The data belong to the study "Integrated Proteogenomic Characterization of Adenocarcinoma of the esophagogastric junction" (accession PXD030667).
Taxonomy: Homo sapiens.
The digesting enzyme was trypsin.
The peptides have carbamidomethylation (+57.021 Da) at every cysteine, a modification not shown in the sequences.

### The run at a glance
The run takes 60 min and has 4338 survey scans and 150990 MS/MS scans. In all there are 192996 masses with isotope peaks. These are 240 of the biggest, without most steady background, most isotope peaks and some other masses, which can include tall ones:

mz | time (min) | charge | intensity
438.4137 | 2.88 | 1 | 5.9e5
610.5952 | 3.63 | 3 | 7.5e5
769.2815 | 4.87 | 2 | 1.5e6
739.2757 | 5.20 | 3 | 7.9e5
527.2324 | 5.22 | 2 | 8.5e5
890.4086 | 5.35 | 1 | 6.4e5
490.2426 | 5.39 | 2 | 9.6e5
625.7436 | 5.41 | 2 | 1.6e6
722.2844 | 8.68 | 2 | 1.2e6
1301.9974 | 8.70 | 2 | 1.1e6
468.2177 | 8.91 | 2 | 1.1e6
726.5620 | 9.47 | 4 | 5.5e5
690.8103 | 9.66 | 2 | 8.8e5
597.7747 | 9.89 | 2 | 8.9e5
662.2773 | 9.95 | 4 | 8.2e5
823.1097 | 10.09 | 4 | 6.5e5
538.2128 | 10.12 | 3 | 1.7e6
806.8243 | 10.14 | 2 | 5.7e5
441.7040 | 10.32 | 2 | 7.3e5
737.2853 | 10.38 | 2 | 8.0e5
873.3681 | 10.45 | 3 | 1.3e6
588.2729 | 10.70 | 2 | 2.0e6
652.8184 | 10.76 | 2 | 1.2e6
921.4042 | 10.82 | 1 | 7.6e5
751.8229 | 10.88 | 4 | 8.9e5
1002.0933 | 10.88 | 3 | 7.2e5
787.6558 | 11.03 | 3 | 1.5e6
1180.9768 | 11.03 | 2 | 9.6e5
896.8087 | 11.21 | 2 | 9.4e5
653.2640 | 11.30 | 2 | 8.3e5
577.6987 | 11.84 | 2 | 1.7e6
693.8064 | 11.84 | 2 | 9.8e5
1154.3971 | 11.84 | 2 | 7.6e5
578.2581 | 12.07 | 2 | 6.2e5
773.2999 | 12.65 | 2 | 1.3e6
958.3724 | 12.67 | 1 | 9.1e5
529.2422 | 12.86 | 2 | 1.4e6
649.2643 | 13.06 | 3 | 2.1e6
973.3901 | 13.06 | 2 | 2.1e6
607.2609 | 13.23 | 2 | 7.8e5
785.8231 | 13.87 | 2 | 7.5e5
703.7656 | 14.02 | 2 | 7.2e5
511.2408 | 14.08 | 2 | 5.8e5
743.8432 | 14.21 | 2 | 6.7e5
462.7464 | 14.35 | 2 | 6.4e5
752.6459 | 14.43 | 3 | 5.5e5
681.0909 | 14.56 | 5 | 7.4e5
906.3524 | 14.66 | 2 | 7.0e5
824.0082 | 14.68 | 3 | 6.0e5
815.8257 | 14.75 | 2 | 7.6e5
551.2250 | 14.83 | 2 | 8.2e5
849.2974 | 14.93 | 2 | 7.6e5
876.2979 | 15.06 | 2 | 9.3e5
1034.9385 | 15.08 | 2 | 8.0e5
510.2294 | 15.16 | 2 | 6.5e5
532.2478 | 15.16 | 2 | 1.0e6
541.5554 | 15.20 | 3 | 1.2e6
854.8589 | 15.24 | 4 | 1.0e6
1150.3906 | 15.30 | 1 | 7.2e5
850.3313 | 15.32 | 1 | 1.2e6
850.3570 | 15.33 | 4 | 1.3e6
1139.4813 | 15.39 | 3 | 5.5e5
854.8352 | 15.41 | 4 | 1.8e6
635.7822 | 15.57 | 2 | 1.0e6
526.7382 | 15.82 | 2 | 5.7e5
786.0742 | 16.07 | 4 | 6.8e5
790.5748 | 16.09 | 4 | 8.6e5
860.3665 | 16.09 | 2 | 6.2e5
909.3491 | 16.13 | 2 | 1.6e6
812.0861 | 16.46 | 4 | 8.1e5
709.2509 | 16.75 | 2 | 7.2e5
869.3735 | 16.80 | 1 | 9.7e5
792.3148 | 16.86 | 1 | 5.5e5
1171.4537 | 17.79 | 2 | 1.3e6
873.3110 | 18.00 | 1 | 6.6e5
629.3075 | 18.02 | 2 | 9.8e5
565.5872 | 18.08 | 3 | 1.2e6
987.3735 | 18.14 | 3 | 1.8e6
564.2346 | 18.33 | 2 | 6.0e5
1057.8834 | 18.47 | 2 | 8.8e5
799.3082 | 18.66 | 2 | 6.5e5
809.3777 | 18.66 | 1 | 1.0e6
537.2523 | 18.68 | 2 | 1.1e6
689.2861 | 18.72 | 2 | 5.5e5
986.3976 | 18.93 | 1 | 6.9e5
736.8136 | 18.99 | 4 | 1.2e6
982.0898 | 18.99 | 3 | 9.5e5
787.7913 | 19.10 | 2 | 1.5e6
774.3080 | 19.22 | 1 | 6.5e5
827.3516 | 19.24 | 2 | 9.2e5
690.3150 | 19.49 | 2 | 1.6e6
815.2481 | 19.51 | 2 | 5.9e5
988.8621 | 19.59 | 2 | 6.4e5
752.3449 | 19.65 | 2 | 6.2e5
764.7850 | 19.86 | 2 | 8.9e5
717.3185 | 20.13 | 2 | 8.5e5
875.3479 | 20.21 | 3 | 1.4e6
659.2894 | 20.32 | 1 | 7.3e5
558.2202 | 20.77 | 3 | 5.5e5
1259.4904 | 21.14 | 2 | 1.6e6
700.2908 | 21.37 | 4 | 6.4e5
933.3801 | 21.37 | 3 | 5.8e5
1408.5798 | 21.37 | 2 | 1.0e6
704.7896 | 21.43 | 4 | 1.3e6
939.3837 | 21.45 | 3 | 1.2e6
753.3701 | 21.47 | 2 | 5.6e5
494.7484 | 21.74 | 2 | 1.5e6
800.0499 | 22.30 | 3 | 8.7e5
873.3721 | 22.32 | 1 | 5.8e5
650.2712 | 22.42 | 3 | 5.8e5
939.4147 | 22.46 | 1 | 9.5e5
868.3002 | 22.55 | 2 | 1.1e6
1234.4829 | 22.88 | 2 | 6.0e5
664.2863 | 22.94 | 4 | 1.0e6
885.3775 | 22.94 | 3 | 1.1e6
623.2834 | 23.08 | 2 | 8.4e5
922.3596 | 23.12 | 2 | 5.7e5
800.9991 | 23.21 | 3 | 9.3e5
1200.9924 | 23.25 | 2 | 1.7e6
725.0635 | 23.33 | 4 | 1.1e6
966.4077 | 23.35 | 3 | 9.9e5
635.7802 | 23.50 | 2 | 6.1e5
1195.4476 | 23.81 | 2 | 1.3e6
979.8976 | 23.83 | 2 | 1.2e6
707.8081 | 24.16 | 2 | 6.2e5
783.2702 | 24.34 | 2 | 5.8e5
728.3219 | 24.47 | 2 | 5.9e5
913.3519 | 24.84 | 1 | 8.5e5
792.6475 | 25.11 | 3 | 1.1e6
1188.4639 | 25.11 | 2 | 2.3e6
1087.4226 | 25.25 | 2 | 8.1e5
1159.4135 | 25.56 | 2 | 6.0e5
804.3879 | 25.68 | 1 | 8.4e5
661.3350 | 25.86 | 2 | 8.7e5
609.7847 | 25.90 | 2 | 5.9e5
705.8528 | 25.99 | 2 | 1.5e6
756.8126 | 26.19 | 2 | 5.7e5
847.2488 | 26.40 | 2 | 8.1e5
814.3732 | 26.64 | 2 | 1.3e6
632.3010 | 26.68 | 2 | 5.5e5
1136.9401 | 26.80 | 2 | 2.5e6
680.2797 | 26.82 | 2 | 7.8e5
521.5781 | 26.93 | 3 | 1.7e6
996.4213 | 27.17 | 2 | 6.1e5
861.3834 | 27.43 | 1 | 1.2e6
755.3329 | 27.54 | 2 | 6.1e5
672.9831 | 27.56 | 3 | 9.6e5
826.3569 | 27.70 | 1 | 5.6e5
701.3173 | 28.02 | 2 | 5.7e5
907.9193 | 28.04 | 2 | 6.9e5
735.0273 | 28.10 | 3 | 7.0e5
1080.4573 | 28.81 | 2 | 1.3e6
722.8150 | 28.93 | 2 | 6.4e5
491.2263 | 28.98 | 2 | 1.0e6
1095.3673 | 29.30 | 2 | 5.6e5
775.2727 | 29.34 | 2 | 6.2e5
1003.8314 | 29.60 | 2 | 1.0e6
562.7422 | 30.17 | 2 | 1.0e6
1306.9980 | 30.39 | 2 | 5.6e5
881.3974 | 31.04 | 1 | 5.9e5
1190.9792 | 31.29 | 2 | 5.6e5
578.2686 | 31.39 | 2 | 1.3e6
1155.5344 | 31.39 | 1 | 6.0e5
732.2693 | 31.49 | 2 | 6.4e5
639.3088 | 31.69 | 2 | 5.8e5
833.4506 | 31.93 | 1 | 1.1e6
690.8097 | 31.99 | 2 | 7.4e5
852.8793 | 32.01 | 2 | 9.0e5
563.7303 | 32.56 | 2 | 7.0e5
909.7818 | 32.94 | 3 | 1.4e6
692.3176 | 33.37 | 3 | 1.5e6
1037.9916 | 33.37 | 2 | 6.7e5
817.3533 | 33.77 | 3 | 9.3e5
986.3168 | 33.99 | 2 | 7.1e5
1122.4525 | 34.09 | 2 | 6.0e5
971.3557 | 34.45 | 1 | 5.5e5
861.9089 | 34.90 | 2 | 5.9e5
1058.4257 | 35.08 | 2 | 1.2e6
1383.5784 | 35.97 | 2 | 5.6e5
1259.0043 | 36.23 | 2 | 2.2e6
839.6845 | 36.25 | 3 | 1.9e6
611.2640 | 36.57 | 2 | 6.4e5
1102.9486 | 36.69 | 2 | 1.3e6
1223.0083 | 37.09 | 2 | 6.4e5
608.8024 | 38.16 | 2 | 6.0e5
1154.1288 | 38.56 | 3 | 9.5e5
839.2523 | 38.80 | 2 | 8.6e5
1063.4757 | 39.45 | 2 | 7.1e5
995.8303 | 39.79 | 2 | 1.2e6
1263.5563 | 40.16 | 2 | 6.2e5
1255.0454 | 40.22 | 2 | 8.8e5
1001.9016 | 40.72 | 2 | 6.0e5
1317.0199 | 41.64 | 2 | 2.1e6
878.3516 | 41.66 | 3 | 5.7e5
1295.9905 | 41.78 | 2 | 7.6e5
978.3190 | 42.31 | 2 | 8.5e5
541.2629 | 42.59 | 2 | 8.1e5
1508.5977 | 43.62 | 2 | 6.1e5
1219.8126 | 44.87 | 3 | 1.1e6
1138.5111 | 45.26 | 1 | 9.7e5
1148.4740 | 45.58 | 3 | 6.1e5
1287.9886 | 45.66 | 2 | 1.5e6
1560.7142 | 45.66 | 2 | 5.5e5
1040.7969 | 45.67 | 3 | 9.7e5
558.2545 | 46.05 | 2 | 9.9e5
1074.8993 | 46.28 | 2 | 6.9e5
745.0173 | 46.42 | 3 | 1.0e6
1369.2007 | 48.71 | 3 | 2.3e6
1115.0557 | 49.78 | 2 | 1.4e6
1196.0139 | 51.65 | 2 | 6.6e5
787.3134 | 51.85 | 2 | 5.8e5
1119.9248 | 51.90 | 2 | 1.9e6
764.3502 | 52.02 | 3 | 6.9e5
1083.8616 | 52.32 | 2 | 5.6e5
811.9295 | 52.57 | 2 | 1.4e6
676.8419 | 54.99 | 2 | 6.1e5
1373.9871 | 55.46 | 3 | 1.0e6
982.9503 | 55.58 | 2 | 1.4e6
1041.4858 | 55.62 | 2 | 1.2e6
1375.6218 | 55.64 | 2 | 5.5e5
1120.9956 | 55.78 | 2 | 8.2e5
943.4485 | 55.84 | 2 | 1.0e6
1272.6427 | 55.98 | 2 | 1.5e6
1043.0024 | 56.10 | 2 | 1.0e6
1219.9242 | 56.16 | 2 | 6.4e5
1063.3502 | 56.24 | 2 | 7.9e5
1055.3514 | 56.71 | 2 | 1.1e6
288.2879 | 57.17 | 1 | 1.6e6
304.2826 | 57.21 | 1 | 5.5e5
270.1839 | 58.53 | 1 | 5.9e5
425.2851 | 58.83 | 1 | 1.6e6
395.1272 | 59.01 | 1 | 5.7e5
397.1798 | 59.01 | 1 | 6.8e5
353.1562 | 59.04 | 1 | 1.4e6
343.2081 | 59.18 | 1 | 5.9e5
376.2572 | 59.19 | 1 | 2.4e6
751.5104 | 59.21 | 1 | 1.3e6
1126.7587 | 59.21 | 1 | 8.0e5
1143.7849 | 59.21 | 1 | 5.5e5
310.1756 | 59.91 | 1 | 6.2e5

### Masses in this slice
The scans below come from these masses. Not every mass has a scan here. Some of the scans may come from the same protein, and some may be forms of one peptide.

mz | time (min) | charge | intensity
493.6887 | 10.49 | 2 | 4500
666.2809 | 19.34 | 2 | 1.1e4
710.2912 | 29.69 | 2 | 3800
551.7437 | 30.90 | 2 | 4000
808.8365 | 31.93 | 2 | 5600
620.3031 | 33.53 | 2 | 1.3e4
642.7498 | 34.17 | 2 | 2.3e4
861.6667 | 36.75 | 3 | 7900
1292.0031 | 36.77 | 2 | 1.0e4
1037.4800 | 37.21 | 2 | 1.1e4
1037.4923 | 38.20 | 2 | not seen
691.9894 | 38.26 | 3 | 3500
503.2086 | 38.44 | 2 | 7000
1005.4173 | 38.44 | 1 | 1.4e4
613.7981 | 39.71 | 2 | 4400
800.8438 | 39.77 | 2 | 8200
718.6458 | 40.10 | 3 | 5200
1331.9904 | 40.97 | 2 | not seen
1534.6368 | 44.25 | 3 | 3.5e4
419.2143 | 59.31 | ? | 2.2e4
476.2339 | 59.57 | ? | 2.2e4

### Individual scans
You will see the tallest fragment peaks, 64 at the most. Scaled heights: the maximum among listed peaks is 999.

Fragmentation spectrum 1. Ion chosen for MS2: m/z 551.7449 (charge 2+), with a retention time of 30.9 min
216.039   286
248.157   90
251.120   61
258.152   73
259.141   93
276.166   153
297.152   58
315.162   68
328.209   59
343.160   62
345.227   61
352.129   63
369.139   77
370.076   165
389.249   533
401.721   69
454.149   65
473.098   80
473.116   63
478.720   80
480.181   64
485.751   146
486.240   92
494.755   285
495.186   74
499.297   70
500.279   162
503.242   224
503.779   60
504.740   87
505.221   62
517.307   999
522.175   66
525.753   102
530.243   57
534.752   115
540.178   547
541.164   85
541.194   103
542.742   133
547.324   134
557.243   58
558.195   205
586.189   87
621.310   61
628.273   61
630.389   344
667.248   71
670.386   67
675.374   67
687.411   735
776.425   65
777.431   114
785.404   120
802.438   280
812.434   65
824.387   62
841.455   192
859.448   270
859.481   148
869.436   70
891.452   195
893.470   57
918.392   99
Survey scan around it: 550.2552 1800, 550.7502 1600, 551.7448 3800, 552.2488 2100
Sequence: Y[+79.9663]GDGIQLTR
Chance of being right: 99%
Protein: Desmoplakin (DSP, P15924)
Matched peaks: 216.04 (a(1)); 258.15 (y(2)-H2O); 259.14 (y(2)-NH3); 276.17 (y(2)); 343.16 (int. GDGI); 389.25 (y(3)); 401.72 (y(7)++); 473.10 (b(4)); 499.30 (y(4)-H2O); 500.28 (y(4)-NH3); 517.31 (y(4)); 542.74 (precursor-H2O++); 558.20 (a(5)); 586.19 (b(5)); 630.39 (y(5)); 670.39 (y(6)-NH3); 687.41 (y(6)); 785.40 (y(7)-NH3); 802.44 (y(7)); 841.46 (y(8)-H2O); 859.45 (y(8))

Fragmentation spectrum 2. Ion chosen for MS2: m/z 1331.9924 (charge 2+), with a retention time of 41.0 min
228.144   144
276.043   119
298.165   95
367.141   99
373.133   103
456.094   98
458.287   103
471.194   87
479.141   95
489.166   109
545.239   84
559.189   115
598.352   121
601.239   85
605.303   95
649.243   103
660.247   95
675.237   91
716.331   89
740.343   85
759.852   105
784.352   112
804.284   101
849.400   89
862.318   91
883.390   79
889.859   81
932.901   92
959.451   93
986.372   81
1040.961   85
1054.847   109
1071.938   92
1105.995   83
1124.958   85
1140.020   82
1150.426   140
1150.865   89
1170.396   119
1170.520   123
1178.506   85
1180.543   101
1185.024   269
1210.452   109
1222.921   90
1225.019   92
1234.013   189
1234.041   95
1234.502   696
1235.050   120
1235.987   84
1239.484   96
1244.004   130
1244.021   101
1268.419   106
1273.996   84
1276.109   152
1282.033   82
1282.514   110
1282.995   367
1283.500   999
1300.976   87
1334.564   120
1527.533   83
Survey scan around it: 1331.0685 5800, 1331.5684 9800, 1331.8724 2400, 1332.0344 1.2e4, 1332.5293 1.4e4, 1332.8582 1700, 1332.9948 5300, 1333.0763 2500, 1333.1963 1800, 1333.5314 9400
Sequence: unknown

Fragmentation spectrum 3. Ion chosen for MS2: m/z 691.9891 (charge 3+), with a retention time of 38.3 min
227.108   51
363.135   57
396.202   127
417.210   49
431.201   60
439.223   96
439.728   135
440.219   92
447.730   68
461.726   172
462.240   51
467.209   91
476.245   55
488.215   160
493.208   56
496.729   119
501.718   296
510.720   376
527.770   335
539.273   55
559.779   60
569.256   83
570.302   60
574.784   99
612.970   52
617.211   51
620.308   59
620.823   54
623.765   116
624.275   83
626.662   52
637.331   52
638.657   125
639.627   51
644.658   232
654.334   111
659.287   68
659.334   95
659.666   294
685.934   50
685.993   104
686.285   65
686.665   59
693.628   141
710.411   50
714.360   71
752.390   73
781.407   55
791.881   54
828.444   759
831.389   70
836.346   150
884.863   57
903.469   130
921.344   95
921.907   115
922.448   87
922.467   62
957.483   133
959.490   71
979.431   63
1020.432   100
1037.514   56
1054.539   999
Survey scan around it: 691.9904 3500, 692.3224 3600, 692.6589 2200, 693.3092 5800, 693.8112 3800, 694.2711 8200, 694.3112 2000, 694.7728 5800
Sequence: TS[+79.9663]PLKDNPSPEPQLDDIK
Chance of being right: 80%
Other contenders: T[+79.9663]SPLKDNPSPEPQLDDIK [10%]
Localization is not certain.
Protein: ELL-associated factor 1 (EAF1, Q96JC9)
Matched peaks for the first candidate: 461.73 (b(9)-H3PO4++); 467.21 (b(8)++); 501.72 (b(9)-H2O++); 510.72 (b(9)++); 527.77 (y(9)++); 569.26 (int. PQLDD); 574.78 (b(11)-H3PO4++); 623.77 (b(11)++); 659.33 (precursor-H3PO4+++); 685.99 (precursor-H2O+++); 714.36 (y(6)-NH3); 828.44 (y(7)); 836.35 (b(7)); 903.47 (y(16)++); 922.47 (b(9)-H3PO4); 957.48 (y(8)); 1020.43 (b(9)); 1037.51 (y(9)-NH3); 1054.54 (y(9))

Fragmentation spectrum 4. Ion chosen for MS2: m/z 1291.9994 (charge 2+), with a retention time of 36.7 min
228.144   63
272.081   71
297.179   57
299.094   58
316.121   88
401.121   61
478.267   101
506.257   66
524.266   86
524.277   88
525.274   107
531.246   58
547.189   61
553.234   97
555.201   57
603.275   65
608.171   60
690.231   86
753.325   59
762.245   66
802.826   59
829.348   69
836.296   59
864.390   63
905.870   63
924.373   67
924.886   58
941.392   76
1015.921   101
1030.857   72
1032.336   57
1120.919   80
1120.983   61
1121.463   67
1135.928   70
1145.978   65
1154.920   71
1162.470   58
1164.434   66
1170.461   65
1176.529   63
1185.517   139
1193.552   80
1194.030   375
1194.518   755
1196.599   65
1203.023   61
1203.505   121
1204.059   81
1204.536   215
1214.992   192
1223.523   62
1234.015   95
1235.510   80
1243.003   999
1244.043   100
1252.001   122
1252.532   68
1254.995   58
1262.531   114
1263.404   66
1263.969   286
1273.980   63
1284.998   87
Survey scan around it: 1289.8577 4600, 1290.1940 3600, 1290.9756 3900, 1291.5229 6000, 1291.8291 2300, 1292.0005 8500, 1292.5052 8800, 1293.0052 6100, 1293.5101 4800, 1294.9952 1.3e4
Sequence: RAS[+79.9663]SKGGGGYTCQSGSGWDEFT[+79.9663]K
Chance of being right: 10%
Other contenders: RASS[+79.9663]KGGGGYTCQSGSGWDEFT[+79.9663]K [5%]; RASSKGGGGYT[+79.9663]CQSGSGWDEFT[+79.9663]K [5%]; RASSKGGGGYTCQS[+79.9663]GSGWDEFT[+79.9663]K [5%]
Localization is not certain.
Protein: Desmoplakin (DSP, P15924), if the peptide is right
Matched peaks for the first candidate: 228.14 (b(2)); 506.26 (y(4)-H3PO4); 802.83 (b(16)-NH3++); 864.39 (y(7)-H3PO4); 924.37 (b(18)-NH3++); 941.39 (b(19)-H3PO4++); 1223.52 (y(11)-H3PO4); 1243.00 (precursor-H3PO4++)

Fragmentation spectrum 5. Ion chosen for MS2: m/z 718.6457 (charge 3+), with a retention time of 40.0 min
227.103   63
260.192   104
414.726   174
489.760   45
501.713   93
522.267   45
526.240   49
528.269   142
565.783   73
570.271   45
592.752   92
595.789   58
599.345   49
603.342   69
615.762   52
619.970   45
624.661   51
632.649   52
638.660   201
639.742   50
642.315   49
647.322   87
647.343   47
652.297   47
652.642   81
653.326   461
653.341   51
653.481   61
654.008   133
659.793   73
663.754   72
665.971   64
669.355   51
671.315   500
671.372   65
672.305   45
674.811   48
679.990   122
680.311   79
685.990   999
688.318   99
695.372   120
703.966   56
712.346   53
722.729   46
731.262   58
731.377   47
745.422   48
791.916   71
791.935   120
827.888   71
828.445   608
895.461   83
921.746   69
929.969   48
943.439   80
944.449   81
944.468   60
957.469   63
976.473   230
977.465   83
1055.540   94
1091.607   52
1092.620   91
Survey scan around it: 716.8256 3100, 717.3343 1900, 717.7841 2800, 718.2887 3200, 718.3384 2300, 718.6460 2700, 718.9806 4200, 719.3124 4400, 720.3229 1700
Sequence: TS[+79.9663]PLKDNPS[+79.9663]PEPQLDDIK
Chance of being right: 75%
Other contenders: T[+79.9663]SPLKDNPS[+79.9663]PEPQLDDIK [10%]
Localization is not certain.
Protein: ELL-associated factor 1 (EAF1, Q96JC9)
Matched peaks for the first candidate: 260.19 (y(2)); 414.73 (y(7)++); 501.71 (b(9)-H3PO4++); 603.34 (y(5)); 659.79 (y(11)++); 663.75 (b(11)++); 685.99 (precursor-H3PO4+++); 828.45 (y(7)); 943.44 (y(16)++)

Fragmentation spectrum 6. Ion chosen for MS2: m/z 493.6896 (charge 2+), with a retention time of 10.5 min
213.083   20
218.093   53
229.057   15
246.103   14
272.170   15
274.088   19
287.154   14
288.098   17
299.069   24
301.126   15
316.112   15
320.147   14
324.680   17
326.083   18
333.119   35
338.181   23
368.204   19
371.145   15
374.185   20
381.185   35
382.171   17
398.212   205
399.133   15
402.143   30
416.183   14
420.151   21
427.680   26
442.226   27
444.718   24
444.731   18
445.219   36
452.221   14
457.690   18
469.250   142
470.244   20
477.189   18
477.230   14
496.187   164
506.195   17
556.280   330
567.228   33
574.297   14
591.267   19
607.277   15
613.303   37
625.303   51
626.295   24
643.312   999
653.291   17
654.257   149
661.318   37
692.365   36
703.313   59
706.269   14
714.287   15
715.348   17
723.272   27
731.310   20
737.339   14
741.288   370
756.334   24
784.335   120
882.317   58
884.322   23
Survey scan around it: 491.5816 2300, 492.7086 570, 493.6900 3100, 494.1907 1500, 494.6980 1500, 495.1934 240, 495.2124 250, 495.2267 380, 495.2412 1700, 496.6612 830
Sequence: NMSSAPGS[+79.9663]R
Chance of being right: 99%
Protein: Desmoplakin (DSP, P15924)
Matched peaks: 218.09 (a(2)); 333.12 (b(3)); 371.15 (y(7)++); 398.21 (y(4)-H3PO4); 399.13 (y(3)); 402.14 (b(4)-H2O); 420.15 (b(4)); 469.25 (y(5)-H3PO4); 496.19 (y(4)); 556.28 (y(6)-H3PO4); 567.23 (y(5)); 643.31 (y(7)-H3PO4); 654.26 (y(6)); 714.29 (b(8)-H3PO4); 723.27 (y(7)-H2O); 741.29 (y(7))

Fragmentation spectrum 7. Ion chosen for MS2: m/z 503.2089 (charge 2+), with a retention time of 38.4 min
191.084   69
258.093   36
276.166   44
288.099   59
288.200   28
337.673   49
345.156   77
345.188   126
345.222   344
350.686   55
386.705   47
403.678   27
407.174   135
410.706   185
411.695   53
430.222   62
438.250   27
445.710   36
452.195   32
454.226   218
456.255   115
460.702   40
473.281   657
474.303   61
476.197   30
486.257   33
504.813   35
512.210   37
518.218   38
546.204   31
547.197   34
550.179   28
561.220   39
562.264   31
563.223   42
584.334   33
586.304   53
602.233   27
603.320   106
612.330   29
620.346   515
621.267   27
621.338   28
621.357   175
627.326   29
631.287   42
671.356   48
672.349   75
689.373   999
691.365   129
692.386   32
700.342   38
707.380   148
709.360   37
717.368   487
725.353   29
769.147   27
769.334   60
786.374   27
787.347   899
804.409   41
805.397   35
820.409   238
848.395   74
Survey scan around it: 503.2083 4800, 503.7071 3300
Sequence: SMS[+79.9663]FQGIR
Chance of being right: 99%
Protein: Desmoplakin (DSP, P15924)
Matched peaks: 191.08 (a(2)); 288.10 (b(3)-H3PO4); 288.20 (y(2)); 345.19 (y(6)-H3PO4++); 345.22 (y(3)); 410.71 (y(7)-H3PO4++); 454.23 (precursor-H3PO4++); 456.26 (y(4)-NH3); 473.28 (y(4)); 563.22 (b(5)-H3PO4); 603.32 (y(5)-NH3); 620.35 (y(5)); 689.37 (y(6)-H3PO4); 769.33 (y(6)-H2O); 787.35 (y(6)); 820.41 (y(7)-H3PO4)

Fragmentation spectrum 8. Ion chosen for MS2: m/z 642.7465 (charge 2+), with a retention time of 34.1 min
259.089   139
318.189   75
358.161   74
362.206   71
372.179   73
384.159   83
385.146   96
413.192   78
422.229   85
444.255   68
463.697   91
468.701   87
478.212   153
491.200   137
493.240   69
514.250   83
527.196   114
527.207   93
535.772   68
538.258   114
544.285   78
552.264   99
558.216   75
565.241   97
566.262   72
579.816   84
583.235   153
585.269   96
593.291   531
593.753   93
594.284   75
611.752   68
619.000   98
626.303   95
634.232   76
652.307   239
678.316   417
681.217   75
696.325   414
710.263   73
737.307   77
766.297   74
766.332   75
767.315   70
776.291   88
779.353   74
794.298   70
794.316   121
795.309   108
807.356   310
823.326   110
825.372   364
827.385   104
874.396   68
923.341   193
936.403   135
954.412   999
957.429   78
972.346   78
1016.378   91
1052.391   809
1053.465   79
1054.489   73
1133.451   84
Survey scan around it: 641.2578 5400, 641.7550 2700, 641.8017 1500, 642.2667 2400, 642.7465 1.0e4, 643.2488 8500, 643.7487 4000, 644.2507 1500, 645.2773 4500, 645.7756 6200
Sequence: GGSGS[+79.9663]GPTIEEVD
Chance of being right: 75%
Other contenders: GGS[+79.9663]GSGPTIEEVD [20%]; GGSGSGPT[+79.9663]IEEVD [5%]
Localization is not certain.
Protein: Heat shock 70 kDa protein 1A (HSPA1A, P0DMV8)
Matched peaks for the first candidate: 358.16 (int. EEV); 385.15 (b(6)-H3PO4); 491.20 (y(4)); 593.75 (precursor-H3PO4++); 634.23 (precursor-NH3++); 681.22 (b(8)); 696.33 (b(9)-H3PO4); 776.29 (b(9)-H2O); 794.32 (b(9)); 825.37 (b(10)-H3PO4); 923.34 (b(10)); 954.41 (b(11)-H3PO4); 1052.39 (b(11)); 1053.47 (b(12)-H3PO4); 1133.45 (b(12)-H2O)

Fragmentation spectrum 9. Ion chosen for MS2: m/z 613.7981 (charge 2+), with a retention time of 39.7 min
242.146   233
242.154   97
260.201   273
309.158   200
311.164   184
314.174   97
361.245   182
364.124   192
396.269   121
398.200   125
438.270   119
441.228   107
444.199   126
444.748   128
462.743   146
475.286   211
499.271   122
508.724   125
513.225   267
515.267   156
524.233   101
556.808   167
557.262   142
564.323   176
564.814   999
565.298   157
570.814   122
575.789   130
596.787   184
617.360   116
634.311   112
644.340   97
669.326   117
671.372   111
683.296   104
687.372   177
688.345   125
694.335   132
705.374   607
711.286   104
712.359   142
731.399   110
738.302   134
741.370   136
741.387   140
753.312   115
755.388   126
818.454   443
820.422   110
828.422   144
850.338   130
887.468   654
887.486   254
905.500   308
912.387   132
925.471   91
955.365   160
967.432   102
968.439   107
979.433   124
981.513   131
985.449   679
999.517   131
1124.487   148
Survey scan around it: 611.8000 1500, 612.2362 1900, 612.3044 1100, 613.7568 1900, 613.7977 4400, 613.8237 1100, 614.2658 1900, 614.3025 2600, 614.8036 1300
Sequence: LQS[+79.9663]LTENLTK
Chance of being right: 99%
Protein: Desmoplakin (DSP, P15924)
Matched peaks: 242.15 (b(2)); 311.16 (b(3)-H3PO4); 361.25 (y(3)); 475.29 (y(4)); 557.26 (y(9)++); 564.81 (precursor-H3PO4++); 687.37 (y(6)-H2O); 688.35 (y(6)-NH3); 705.37 (y(6)); 818.45 (y(7)); 887.49 (y(8)-H3PO4); 967.43 (y(8)-H2O); 968.44 (y(8)-NH3); 979.43 (b(8)); 985.45 (y(8))

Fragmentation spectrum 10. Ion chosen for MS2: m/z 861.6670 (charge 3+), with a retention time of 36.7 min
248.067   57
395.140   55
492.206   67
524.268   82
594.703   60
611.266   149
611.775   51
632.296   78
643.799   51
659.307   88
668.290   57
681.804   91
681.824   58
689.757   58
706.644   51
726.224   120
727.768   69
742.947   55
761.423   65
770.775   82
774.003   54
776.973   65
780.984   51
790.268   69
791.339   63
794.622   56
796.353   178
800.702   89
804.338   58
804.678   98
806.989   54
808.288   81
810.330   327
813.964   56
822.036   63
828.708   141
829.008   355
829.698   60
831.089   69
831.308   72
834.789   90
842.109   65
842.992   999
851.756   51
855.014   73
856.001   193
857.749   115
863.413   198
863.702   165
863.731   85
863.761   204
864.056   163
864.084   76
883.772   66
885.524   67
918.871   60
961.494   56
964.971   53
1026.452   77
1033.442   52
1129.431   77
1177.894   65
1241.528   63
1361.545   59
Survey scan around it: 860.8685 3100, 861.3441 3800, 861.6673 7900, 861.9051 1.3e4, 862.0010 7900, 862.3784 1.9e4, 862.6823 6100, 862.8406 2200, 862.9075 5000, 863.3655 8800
Sequence: RAS[+79.9663]S[+79.9663]KGGGGYTCQSGSGWDEFTK
Chance of being right: 60%
Other contenders: RAS[+79.9663]SKGGGGY[+79.9663]TCQSGSGWDEFTK [15%]; RASS[+79.9663]KGGGGY[+79.9663]TCQSGSGWDEFTK [5%]
Localization is not certain.
Protein: Desmoplakin (DSP, P15924), if the peptide is right
Matched peaks for the first candidate: 395.14 (b(3)); 492.21 (b(10)-H3PO4++); 524.27 (y(4)); 770.78 (b(14)-NH3++); 829.01 (precursor-H3PO4+++); 856.00 (precursor-NH3+++); 918.87 (y(17)++); 1026.45 (y(9)); 1129.43 (y(21)-H3PO4++); 1241.53 (y(11))

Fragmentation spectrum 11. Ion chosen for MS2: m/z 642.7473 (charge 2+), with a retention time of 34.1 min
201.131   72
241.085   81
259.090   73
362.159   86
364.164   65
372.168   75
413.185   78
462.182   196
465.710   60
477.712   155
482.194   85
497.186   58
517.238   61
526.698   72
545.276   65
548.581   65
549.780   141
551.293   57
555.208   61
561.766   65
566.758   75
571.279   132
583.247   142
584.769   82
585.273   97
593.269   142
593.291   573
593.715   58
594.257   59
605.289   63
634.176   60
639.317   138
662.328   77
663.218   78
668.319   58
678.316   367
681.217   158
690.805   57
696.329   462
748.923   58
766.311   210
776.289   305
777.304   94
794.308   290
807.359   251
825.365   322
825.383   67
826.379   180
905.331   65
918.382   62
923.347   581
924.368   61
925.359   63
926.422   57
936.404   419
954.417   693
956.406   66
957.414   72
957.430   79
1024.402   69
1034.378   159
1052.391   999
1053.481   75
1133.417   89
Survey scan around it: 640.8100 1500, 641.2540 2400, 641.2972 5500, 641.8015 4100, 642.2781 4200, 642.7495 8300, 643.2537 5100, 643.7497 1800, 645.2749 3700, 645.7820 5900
Sequence: GGSGS[+79.9663]GPTIEEVD
Chance of being right: 80%
Other contenders: GGS[+79.9663]GSGPTIEEVD [15%]
Localization is not certain.
Protein: Heat shock 70 kDa protein 1A (HSPA1A, P0DMV8)
Matched peaks for the first candidate: 259.09 (int. EE); 362.16 (y(3)); 482.19 (b(7)-H3PO4); 583.25 (b(8)-H3PO4); 663.22 (b(8)-H2O); 681.22 (b(8)); 696.33 (b(9)-H3PO4); 766.31 (a(9)); 776.29 (b(9)-H2O); 794.31 (b(9)); 825.37 (b(10)-H3PO4); 905.33 (b(10)-H2O); 923.35 (b(10)); 954.42 (b(11)-H3PO4); 1024.40 (a(11)); 1034.38 (b(11)-H2O); 1052.39 (b(11)); 1053.48 (b(12)-H3PO4)

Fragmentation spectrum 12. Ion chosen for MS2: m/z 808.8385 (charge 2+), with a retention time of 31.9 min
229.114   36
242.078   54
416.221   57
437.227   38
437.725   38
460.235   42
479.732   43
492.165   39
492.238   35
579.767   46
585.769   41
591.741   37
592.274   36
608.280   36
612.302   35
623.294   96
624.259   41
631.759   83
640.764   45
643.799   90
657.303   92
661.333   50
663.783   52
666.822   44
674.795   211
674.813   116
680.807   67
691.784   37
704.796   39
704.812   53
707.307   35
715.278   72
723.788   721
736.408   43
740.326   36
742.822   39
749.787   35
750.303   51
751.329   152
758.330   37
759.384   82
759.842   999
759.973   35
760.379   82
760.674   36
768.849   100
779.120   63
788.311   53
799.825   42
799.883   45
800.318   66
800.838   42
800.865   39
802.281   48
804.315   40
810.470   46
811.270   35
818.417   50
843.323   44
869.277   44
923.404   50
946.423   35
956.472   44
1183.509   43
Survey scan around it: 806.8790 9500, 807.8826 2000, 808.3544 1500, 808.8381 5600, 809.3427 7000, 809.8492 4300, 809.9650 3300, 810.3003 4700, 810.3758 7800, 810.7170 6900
Sequence: GLPS[+79.9663]PYNM[+15.9949]SSAPGSR
Chance of being right: 35%
Other contenders: GLPSPYNM[+15.9949]SS[+79.9663]APGSR [15%]; GLPSPYNM[+15.9949]S[+79.9663]SAPGSR [10%]
Localization is not certain.
Protein: Desmoplakin (DSP, P15924), if the peptide is right
Matched peaks for the first candidate: 416.22 (y(4)); 661.33 (y(7)); 674.80 (y(13)-H3PO4++); 715.28 (y(13)-NH3++); 723.79 (y(13)++); 759.84 (precursor-H3PO4++); 799.83 (precursor-H2O++); 800.32 (precursor-NH3++)

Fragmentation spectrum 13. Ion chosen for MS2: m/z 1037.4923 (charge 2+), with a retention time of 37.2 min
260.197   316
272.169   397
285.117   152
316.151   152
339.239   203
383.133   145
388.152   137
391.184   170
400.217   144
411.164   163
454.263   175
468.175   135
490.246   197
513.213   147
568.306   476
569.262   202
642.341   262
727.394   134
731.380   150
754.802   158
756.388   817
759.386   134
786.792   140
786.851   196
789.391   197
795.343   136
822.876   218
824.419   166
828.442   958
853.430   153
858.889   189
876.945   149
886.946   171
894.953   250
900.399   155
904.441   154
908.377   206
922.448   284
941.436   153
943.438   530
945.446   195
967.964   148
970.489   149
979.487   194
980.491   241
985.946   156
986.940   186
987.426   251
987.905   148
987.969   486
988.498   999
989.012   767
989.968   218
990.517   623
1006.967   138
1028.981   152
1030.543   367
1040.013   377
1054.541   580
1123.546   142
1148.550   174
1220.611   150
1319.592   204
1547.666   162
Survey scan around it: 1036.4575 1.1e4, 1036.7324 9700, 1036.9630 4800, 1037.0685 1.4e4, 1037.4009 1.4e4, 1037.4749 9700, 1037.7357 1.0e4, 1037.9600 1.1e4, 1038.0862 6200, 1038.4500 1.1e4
Sequence: TSPLKDNPS[+79.9663]PEPQLDDIK
Chance of being right: 99%
Protein: ELL-associated factor 1 (EAF1, Q96JC9)
Matched peaks: 260.20 (y(2)); 339.24 (int. PLK); 454.26 (int. PLKD); 490.25 (y(4)); 568.31 (int. PLKDN); 642.34 (b(6)); 731.38 (y(6)); 756.39 (b(7)); 789.39 (y(14)-H3PO4++); 828.44 (y(7)); 853.43 (b(8)); 858.89 (b(16)-H3PO4++); 922.45 (b(9)-H3PO4); 943.44 (y(16)++); 988.50 (precursor-H3PO4++); 1028.98 (precursor-NH3++); 1054.54 (y(9)); 1123.55 (y(10)-H3PO4); 1148.55 (b(11)-H3PO4); 1220.61 (y(11)-H3PO4); 1547.67 (y(13))

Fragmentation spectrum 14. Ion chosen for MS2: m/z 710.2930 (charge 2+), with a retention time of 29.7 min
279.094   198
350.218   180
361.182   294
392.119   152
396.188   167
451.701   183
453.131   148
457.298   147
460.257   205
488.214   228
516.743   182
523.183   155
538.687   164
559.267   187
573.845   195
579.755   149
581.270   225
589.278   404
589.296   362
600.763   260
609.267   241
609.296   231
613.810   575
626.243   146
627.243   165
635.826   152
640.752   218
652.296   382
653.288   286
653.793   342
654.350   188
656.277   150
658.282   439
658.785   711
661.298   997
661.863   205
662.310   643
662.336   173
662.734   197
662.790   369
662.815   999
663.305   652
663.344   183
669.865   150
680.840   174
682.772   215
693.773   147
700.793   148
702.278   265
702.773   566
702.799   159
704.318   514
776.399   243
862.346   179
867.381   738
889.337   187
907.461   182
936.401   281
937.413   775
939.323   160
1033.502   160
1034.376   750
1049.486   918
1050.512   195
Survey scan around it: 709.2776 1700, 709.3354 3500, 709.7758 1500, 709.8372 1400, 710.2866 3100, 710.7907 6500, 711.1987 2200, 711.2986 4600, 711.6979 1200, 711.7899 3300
Sequence: SGQIS[+79.9663]YDEVGER
Chance of being right: 99%
Protein: Desmoplakin (DSP, P15924)
Matched peaks: 361.18 (y(3)); 589.28 (y(10)-H3PO4++); 589.30 (y(5)); 661.30 (precursor-H3PO4++); 704.32 (y(6)); 862.35 (b(8)-H3PO4); 867.38 (y(7)); 936.40 (y(8)-H3PO4); 1034.38 (y(8)); 1049.49 (y(9)-H3PO4)

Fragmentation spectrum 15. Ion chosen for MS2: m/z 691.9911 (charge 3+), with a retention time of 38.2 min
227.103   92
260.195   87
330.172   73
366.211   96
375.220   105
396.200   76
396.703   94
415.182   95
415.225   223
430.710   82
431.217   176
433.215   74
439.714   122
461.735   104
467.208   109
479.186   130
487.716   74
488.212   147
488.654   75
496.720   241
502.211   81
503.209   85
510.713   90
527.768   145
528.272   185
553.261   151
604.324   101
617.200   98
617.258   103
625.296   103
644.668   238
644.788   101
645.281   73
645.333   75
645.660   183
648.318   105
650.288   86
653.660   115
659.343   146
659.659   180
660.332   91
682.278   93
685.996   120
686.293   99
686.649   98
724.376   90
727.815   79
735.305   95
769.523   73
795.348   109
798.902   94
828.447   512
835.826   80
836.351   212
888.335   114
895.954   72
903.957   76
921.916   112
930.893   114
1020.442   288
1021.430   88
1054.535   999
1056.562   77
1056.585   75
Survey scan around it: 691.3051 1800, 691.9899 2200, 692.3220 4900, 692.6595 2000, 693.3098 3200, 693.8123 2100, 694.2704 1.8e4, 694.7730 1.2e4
Same neutral mass as scan 13, in a different charge state. A modification may sit on another residue here, which would move the fragments between the two sites. Recurring here: scan 13's y(2), y(7) and y(9).
Sequence: TS[+79.9663]PLKDNPSPEPQLDDIK
Chance of being right: 80%
Other contenders: T[+79.9663]SPLKDNPSPEPQLDDIK [5%]
Localization is not certain.
Protein: ELL-associated factor 1 (EAF1, Q96JC9)
Matched peaks for the first candidate: 260.20 (y(2)); 375.22 (y(3)); 461.74 (b(9)-H3PO4++); 467.21 (b(8)++); 479.19 (b(4)); 502.21 (b(9)-NH3++); 510.71 (b(9)++); 527.77 (y(9)++); 528.27 (y(9)++ isotope); 659.34 (precursor-H3PO4+++); 686.00 (precursor-H2O+++); 727.82 (b(13)-NH3++); 828.45 (y(7)); 836.35 (b(7)); 1020.44 (b(9)); 1054.54 (y(9))

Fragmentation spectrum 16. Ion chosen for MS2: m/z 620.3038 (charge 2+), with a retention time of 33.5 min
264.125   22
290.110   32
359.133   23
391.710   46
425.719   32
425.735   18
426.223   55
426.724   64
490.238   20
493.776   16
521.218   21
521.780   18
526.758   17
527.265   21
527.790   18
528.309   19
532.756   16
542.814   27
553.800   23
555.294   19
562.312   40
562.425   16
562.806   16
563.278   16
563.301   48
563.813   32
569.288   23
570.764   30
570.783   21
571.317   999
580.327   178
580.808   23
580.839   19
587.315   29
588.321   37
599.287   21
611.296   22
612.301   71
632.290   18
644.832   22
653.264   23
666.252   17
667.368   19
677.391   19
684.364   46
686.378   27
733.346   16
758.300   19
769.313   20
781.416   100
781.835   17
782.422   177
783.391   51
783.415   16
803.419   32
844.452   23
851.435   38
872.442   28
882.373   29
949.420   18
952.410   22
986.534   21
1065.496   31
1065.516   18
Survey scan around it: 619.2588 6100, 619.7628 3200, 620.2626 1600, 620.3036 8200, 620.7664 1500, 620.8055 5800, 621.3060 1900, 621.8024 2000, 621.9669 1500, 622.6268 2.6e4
Sequence: RLS[+79.9663]SEVEALR
Chance of being right: 80%
Other contenders: RLSS[+79.9663]EVEALR [15%]
Localization is not certain.
Protein: Desmoplakin (DSP, P15924)
Matched peaks for the first candidate: 555.29 (b(5)-H3PO4); 571.32 (precursor-H3PO4++); 611.30 (precursor-H2O++); 653.26 (b(5)); 783.39 (b(7)-H3PO4); 803.42 (y(7)); 872.44 (y(8)-H3PO4); 952.41 (b(8)); 1065.50 (b(9))

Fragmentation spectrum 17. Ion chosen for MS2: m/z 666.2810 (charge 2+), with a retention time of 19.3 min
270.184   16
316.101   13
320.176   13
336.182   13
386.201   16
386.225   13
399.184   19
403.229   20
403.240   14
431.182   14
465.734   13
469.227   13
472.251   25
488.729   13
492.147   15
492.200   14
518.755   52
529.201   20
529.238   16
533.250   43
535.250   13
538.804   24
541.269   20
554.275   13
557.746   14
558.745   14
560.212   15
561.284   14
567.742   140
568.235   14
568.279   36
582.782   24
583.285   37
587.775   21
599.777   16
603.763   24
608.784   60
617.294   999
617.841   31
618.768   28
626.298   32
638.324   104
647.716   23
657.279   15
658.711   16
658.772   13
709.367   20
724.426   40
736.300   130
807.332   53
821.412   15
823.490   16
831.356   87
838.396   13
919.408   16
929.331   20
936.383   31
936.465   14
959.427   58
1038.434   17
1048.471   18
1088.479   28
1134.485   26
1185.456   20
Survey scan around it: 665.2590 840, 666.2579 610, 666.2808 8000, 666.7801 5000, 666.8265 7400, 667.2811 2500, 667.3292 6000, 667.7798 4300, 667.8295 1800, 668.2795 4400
Sequence: S[+79.9663]VEDRFDQQK
Chance of being right: 99%
Protein: Desmoplakin (DSP, P15924)
Matched peaks: 386.20 (y(3)-NH3); 403.23 (y(3)); 529.20 (b(8)++); 533.25 (y(8)++); 582.78 (y(9)++); 617.29 (precursor-H3PO4++); 657.28 (precursor-H2O++); 821.41 (y(6)); 831.36 (b(7)-H3PO4); 929.33 (b(7)); 936.47 (y(7)); 959.43 (b(8)-H3PO4); 1048.47 (y(8)-NH3); 1185.46 (b(9))

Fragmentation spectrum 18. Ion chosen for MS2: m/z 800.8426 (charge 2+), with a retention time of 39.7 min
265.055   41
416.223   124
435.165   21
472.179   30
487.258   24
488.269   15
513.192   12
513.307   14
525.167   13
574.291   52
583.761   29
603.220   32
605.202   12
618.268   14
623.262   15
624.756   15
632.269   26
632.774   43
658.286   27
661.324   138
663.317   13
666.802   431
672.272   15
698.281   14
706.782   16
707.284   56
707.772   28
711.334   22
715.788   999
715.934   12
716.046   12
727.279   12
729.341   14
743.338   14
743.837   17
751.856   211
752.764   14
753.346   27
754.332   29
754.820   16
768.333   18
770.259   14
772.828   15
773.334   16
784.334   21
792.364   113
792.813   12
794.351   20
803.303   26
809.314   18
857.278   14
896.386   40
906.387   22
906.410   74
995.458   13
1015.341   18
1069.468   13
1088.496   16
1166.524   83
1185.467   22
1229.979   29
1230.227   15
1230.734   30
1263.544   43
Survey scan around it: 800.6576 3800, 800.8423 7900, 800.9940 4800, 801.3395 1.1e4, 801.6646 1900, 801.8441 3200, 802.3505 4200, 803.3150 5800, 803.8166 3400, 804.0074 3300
Sequence: GLPS[+79.9663]PYNMSSAPGSR
Chance of being right: 99%
Protein: Desmoplakin (DSP, P15924)
Matched peaks: 265.06 (int. PS[+79.9663]); 416.22 (y(4)); 435.17 (b(4)); 487.26 (y(5)); 574.29 (y(6)); 583.76 (y(11)++); 618.27 (y(12)-H3PO4++); 661.32 (y(7)); 666.80 (y(13)-H3PO4++); 706.78 (y(13)-H2O++); 707.28 (y(13)-NH3++); 711.33 (b(7)-H3PO4); 715.79 (y(13)++); 751.86 (precursor-H3PO4++); 770.26 (int. PS[+79.9663]PYNM); 792.36 (y(8)); 809.31 (b(7)); 906.41 (y(9)); 1069.47 (y(10)); 1166.52 (y(11)); 1185.47 (b(11))

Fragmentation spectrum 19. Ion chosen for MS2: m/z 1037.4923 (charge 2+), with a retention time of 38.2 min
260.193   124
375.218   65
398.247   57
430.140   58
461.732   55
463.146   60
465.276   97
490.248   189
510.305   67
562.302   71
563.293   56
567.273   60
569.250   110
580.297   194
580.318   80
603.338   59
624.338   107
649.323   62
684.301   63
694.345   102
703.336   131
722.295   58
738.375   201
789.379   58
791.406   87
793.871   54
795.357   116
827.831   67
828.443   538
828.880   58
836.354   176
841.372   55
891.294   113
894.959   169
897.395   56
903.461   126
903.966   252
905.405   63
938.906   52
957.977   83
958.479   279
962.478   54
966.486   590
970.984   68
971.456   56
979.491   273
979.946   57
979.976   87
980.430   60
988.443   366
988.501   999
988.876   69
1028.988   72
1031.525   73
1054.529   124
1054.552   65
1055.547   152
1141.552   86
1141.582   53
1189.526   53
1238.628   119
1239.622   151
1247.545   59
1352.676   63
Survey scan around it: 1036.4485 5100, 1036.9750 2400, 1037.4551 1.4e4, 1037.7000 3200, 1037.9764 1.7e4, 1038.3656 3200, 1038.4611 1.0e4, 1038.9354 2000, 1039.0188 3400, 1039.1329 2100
Same precursor as scan 13. A modification may sit on another residue here, which would move the fragments between the two sites. Shared peaks include scan 13's y(2), y(4), y(7) and y(9).
Sequence: TS[+79.9663]PLKDNPSPEPQLDDIK
Chance of being right: 60%
Other contenders: T[+79.9663]SPLKDNPSPEPQLDDIK [35%]
Localization is not certain.
Protein: ELL-associated factor 1 (EAF1, Q96JC9)
Matched peaks for the first candidate: 260.19 (y(2)); 375.22 (y(3)); 461.73 (b(9)-H3PO4++); 490.25 (y(4)); 603.34 (y(5)); 624.34 (b(6)-H3PO4); 738.38 (b(7)-H3PO4); 789.38 (y(14)-H2O++); 828.44 (y(7)); 836.35 (b(7)); 841.37 (b(15)-H2O++); 894.96 (y(16)-NH3++); 903.46 (y(16)++); 903.97 (y(16)++ isotope); 988.50 (precursor-H3PO4++); 1028.99 (precursor-NH3++); 1054.55 (y(9)); 1141.58 (y(10)); 1238.63 (y(11)); 1239.62 (y(11) isotope); 1352.68 (y(12))

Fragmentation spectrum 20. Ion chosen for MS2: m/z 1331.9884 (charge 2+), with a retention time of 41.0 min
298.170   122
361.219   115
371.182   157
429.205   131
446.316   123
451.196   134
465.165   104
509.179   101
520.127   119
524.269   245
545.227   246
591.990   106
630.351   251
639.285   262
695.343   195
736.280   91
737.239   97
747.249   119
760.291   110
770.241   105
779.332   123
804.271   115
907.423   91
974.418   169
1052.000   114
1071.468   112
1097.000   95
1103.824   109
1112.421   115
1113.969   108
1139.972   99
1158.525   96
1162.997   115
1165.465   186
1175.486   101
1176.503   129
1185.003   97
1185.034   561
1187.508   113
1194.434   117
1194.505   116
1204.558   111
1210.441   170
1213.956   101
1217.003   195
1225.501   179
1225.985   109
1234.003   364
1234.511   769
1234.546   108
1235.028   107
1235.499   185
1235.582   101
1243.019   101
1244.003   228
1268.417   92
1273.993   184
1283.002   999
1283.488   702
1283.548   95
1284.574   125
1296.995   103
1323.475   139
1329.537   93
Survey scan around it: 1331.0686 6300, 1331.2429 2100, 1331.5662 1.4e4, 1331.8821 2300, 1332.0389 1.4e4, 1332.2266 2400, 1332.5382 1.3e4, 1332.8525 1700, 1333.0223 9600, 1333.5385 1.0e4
Sequence: no confident match

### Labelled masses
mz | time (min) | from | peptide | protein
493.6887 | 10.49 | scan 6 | NMSSAPGS[+79.9663]R | DSP
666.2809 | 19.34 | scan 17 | S[+79.9663]VEDRFDQQK | DSP
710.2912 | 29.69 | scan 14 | SGQIS[+79.9663]YDEVGER | DSP
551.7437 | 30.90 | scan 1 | Y[+79.9663]GDGIQLTR | DSP
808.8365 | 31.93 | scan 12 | GLPS[+79.9663]PYNM[+15.9949]SSAPGSR (only a guess) | DSP, if the peptide is right
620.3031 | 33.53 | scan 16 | RLS[+79.9663]SEVEALR (site uncertain) | DSP
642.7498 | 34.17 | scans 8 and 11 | GGSGS[+79.9663]GPTIEEVD (site uncertain) | HSPA1A
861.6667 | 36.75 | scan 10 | RAS[+79.9663]S[+79.9663]KGGGGYTCQSGSGWDEFTK (uncertain) | DSP, if the peptide is right
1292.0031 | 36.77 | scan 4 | RAS[+79.9663]SKGGGGYTCQSGSGWDEFT[+79.9663]K (only a guess) | DSP, if the peptide is right
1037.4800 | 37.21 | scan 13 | TSPLKDNPS[+79.9663]PEPQLDDIK | EAF1
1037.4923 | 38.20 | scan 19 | TS[+79.9663]PLKDNPSPEPQLDDIK (site uncertain) | EAF1
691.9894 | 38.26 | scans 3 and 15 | TS[+79.9663]PLKDNPSPEPQLDDIK (site uncertain) | EAF1
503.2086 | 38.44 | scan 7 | SMS[+79.9663]FQGIR | DSP
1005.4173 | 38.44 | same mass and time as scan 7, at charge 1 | SMS[+79.9663]FQGIR | DSP
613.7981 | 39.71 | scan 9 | LQS[+79.9663]LTENLTK | DSP
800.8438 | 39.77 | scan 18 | GLPS[+79.9663]PYNMSSAPGSR | DSP
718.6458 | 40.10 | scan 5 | TS[+79.9663]PLKDNPS[+79.9663]PEPQLDDIK (site uncertain) | EAF1
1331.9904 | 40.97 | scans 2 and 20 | unassigned | -
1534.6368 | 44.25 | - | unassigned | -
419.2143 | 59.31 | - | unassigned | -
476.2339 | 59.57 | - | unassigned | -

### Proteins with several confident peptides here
- Scans 1, 6, 7, 9, 14, 16, 17 and 18: 8 peptides of Desmoplakin (DSP, P15924). These scans cover residues 95-103, 1127-1136, 1656-1665, 1706-1715, 2207-2214, 2238-2249 and 2812-2826 of its 2871 residues. Scans 4, 10 and 12 may belong here too.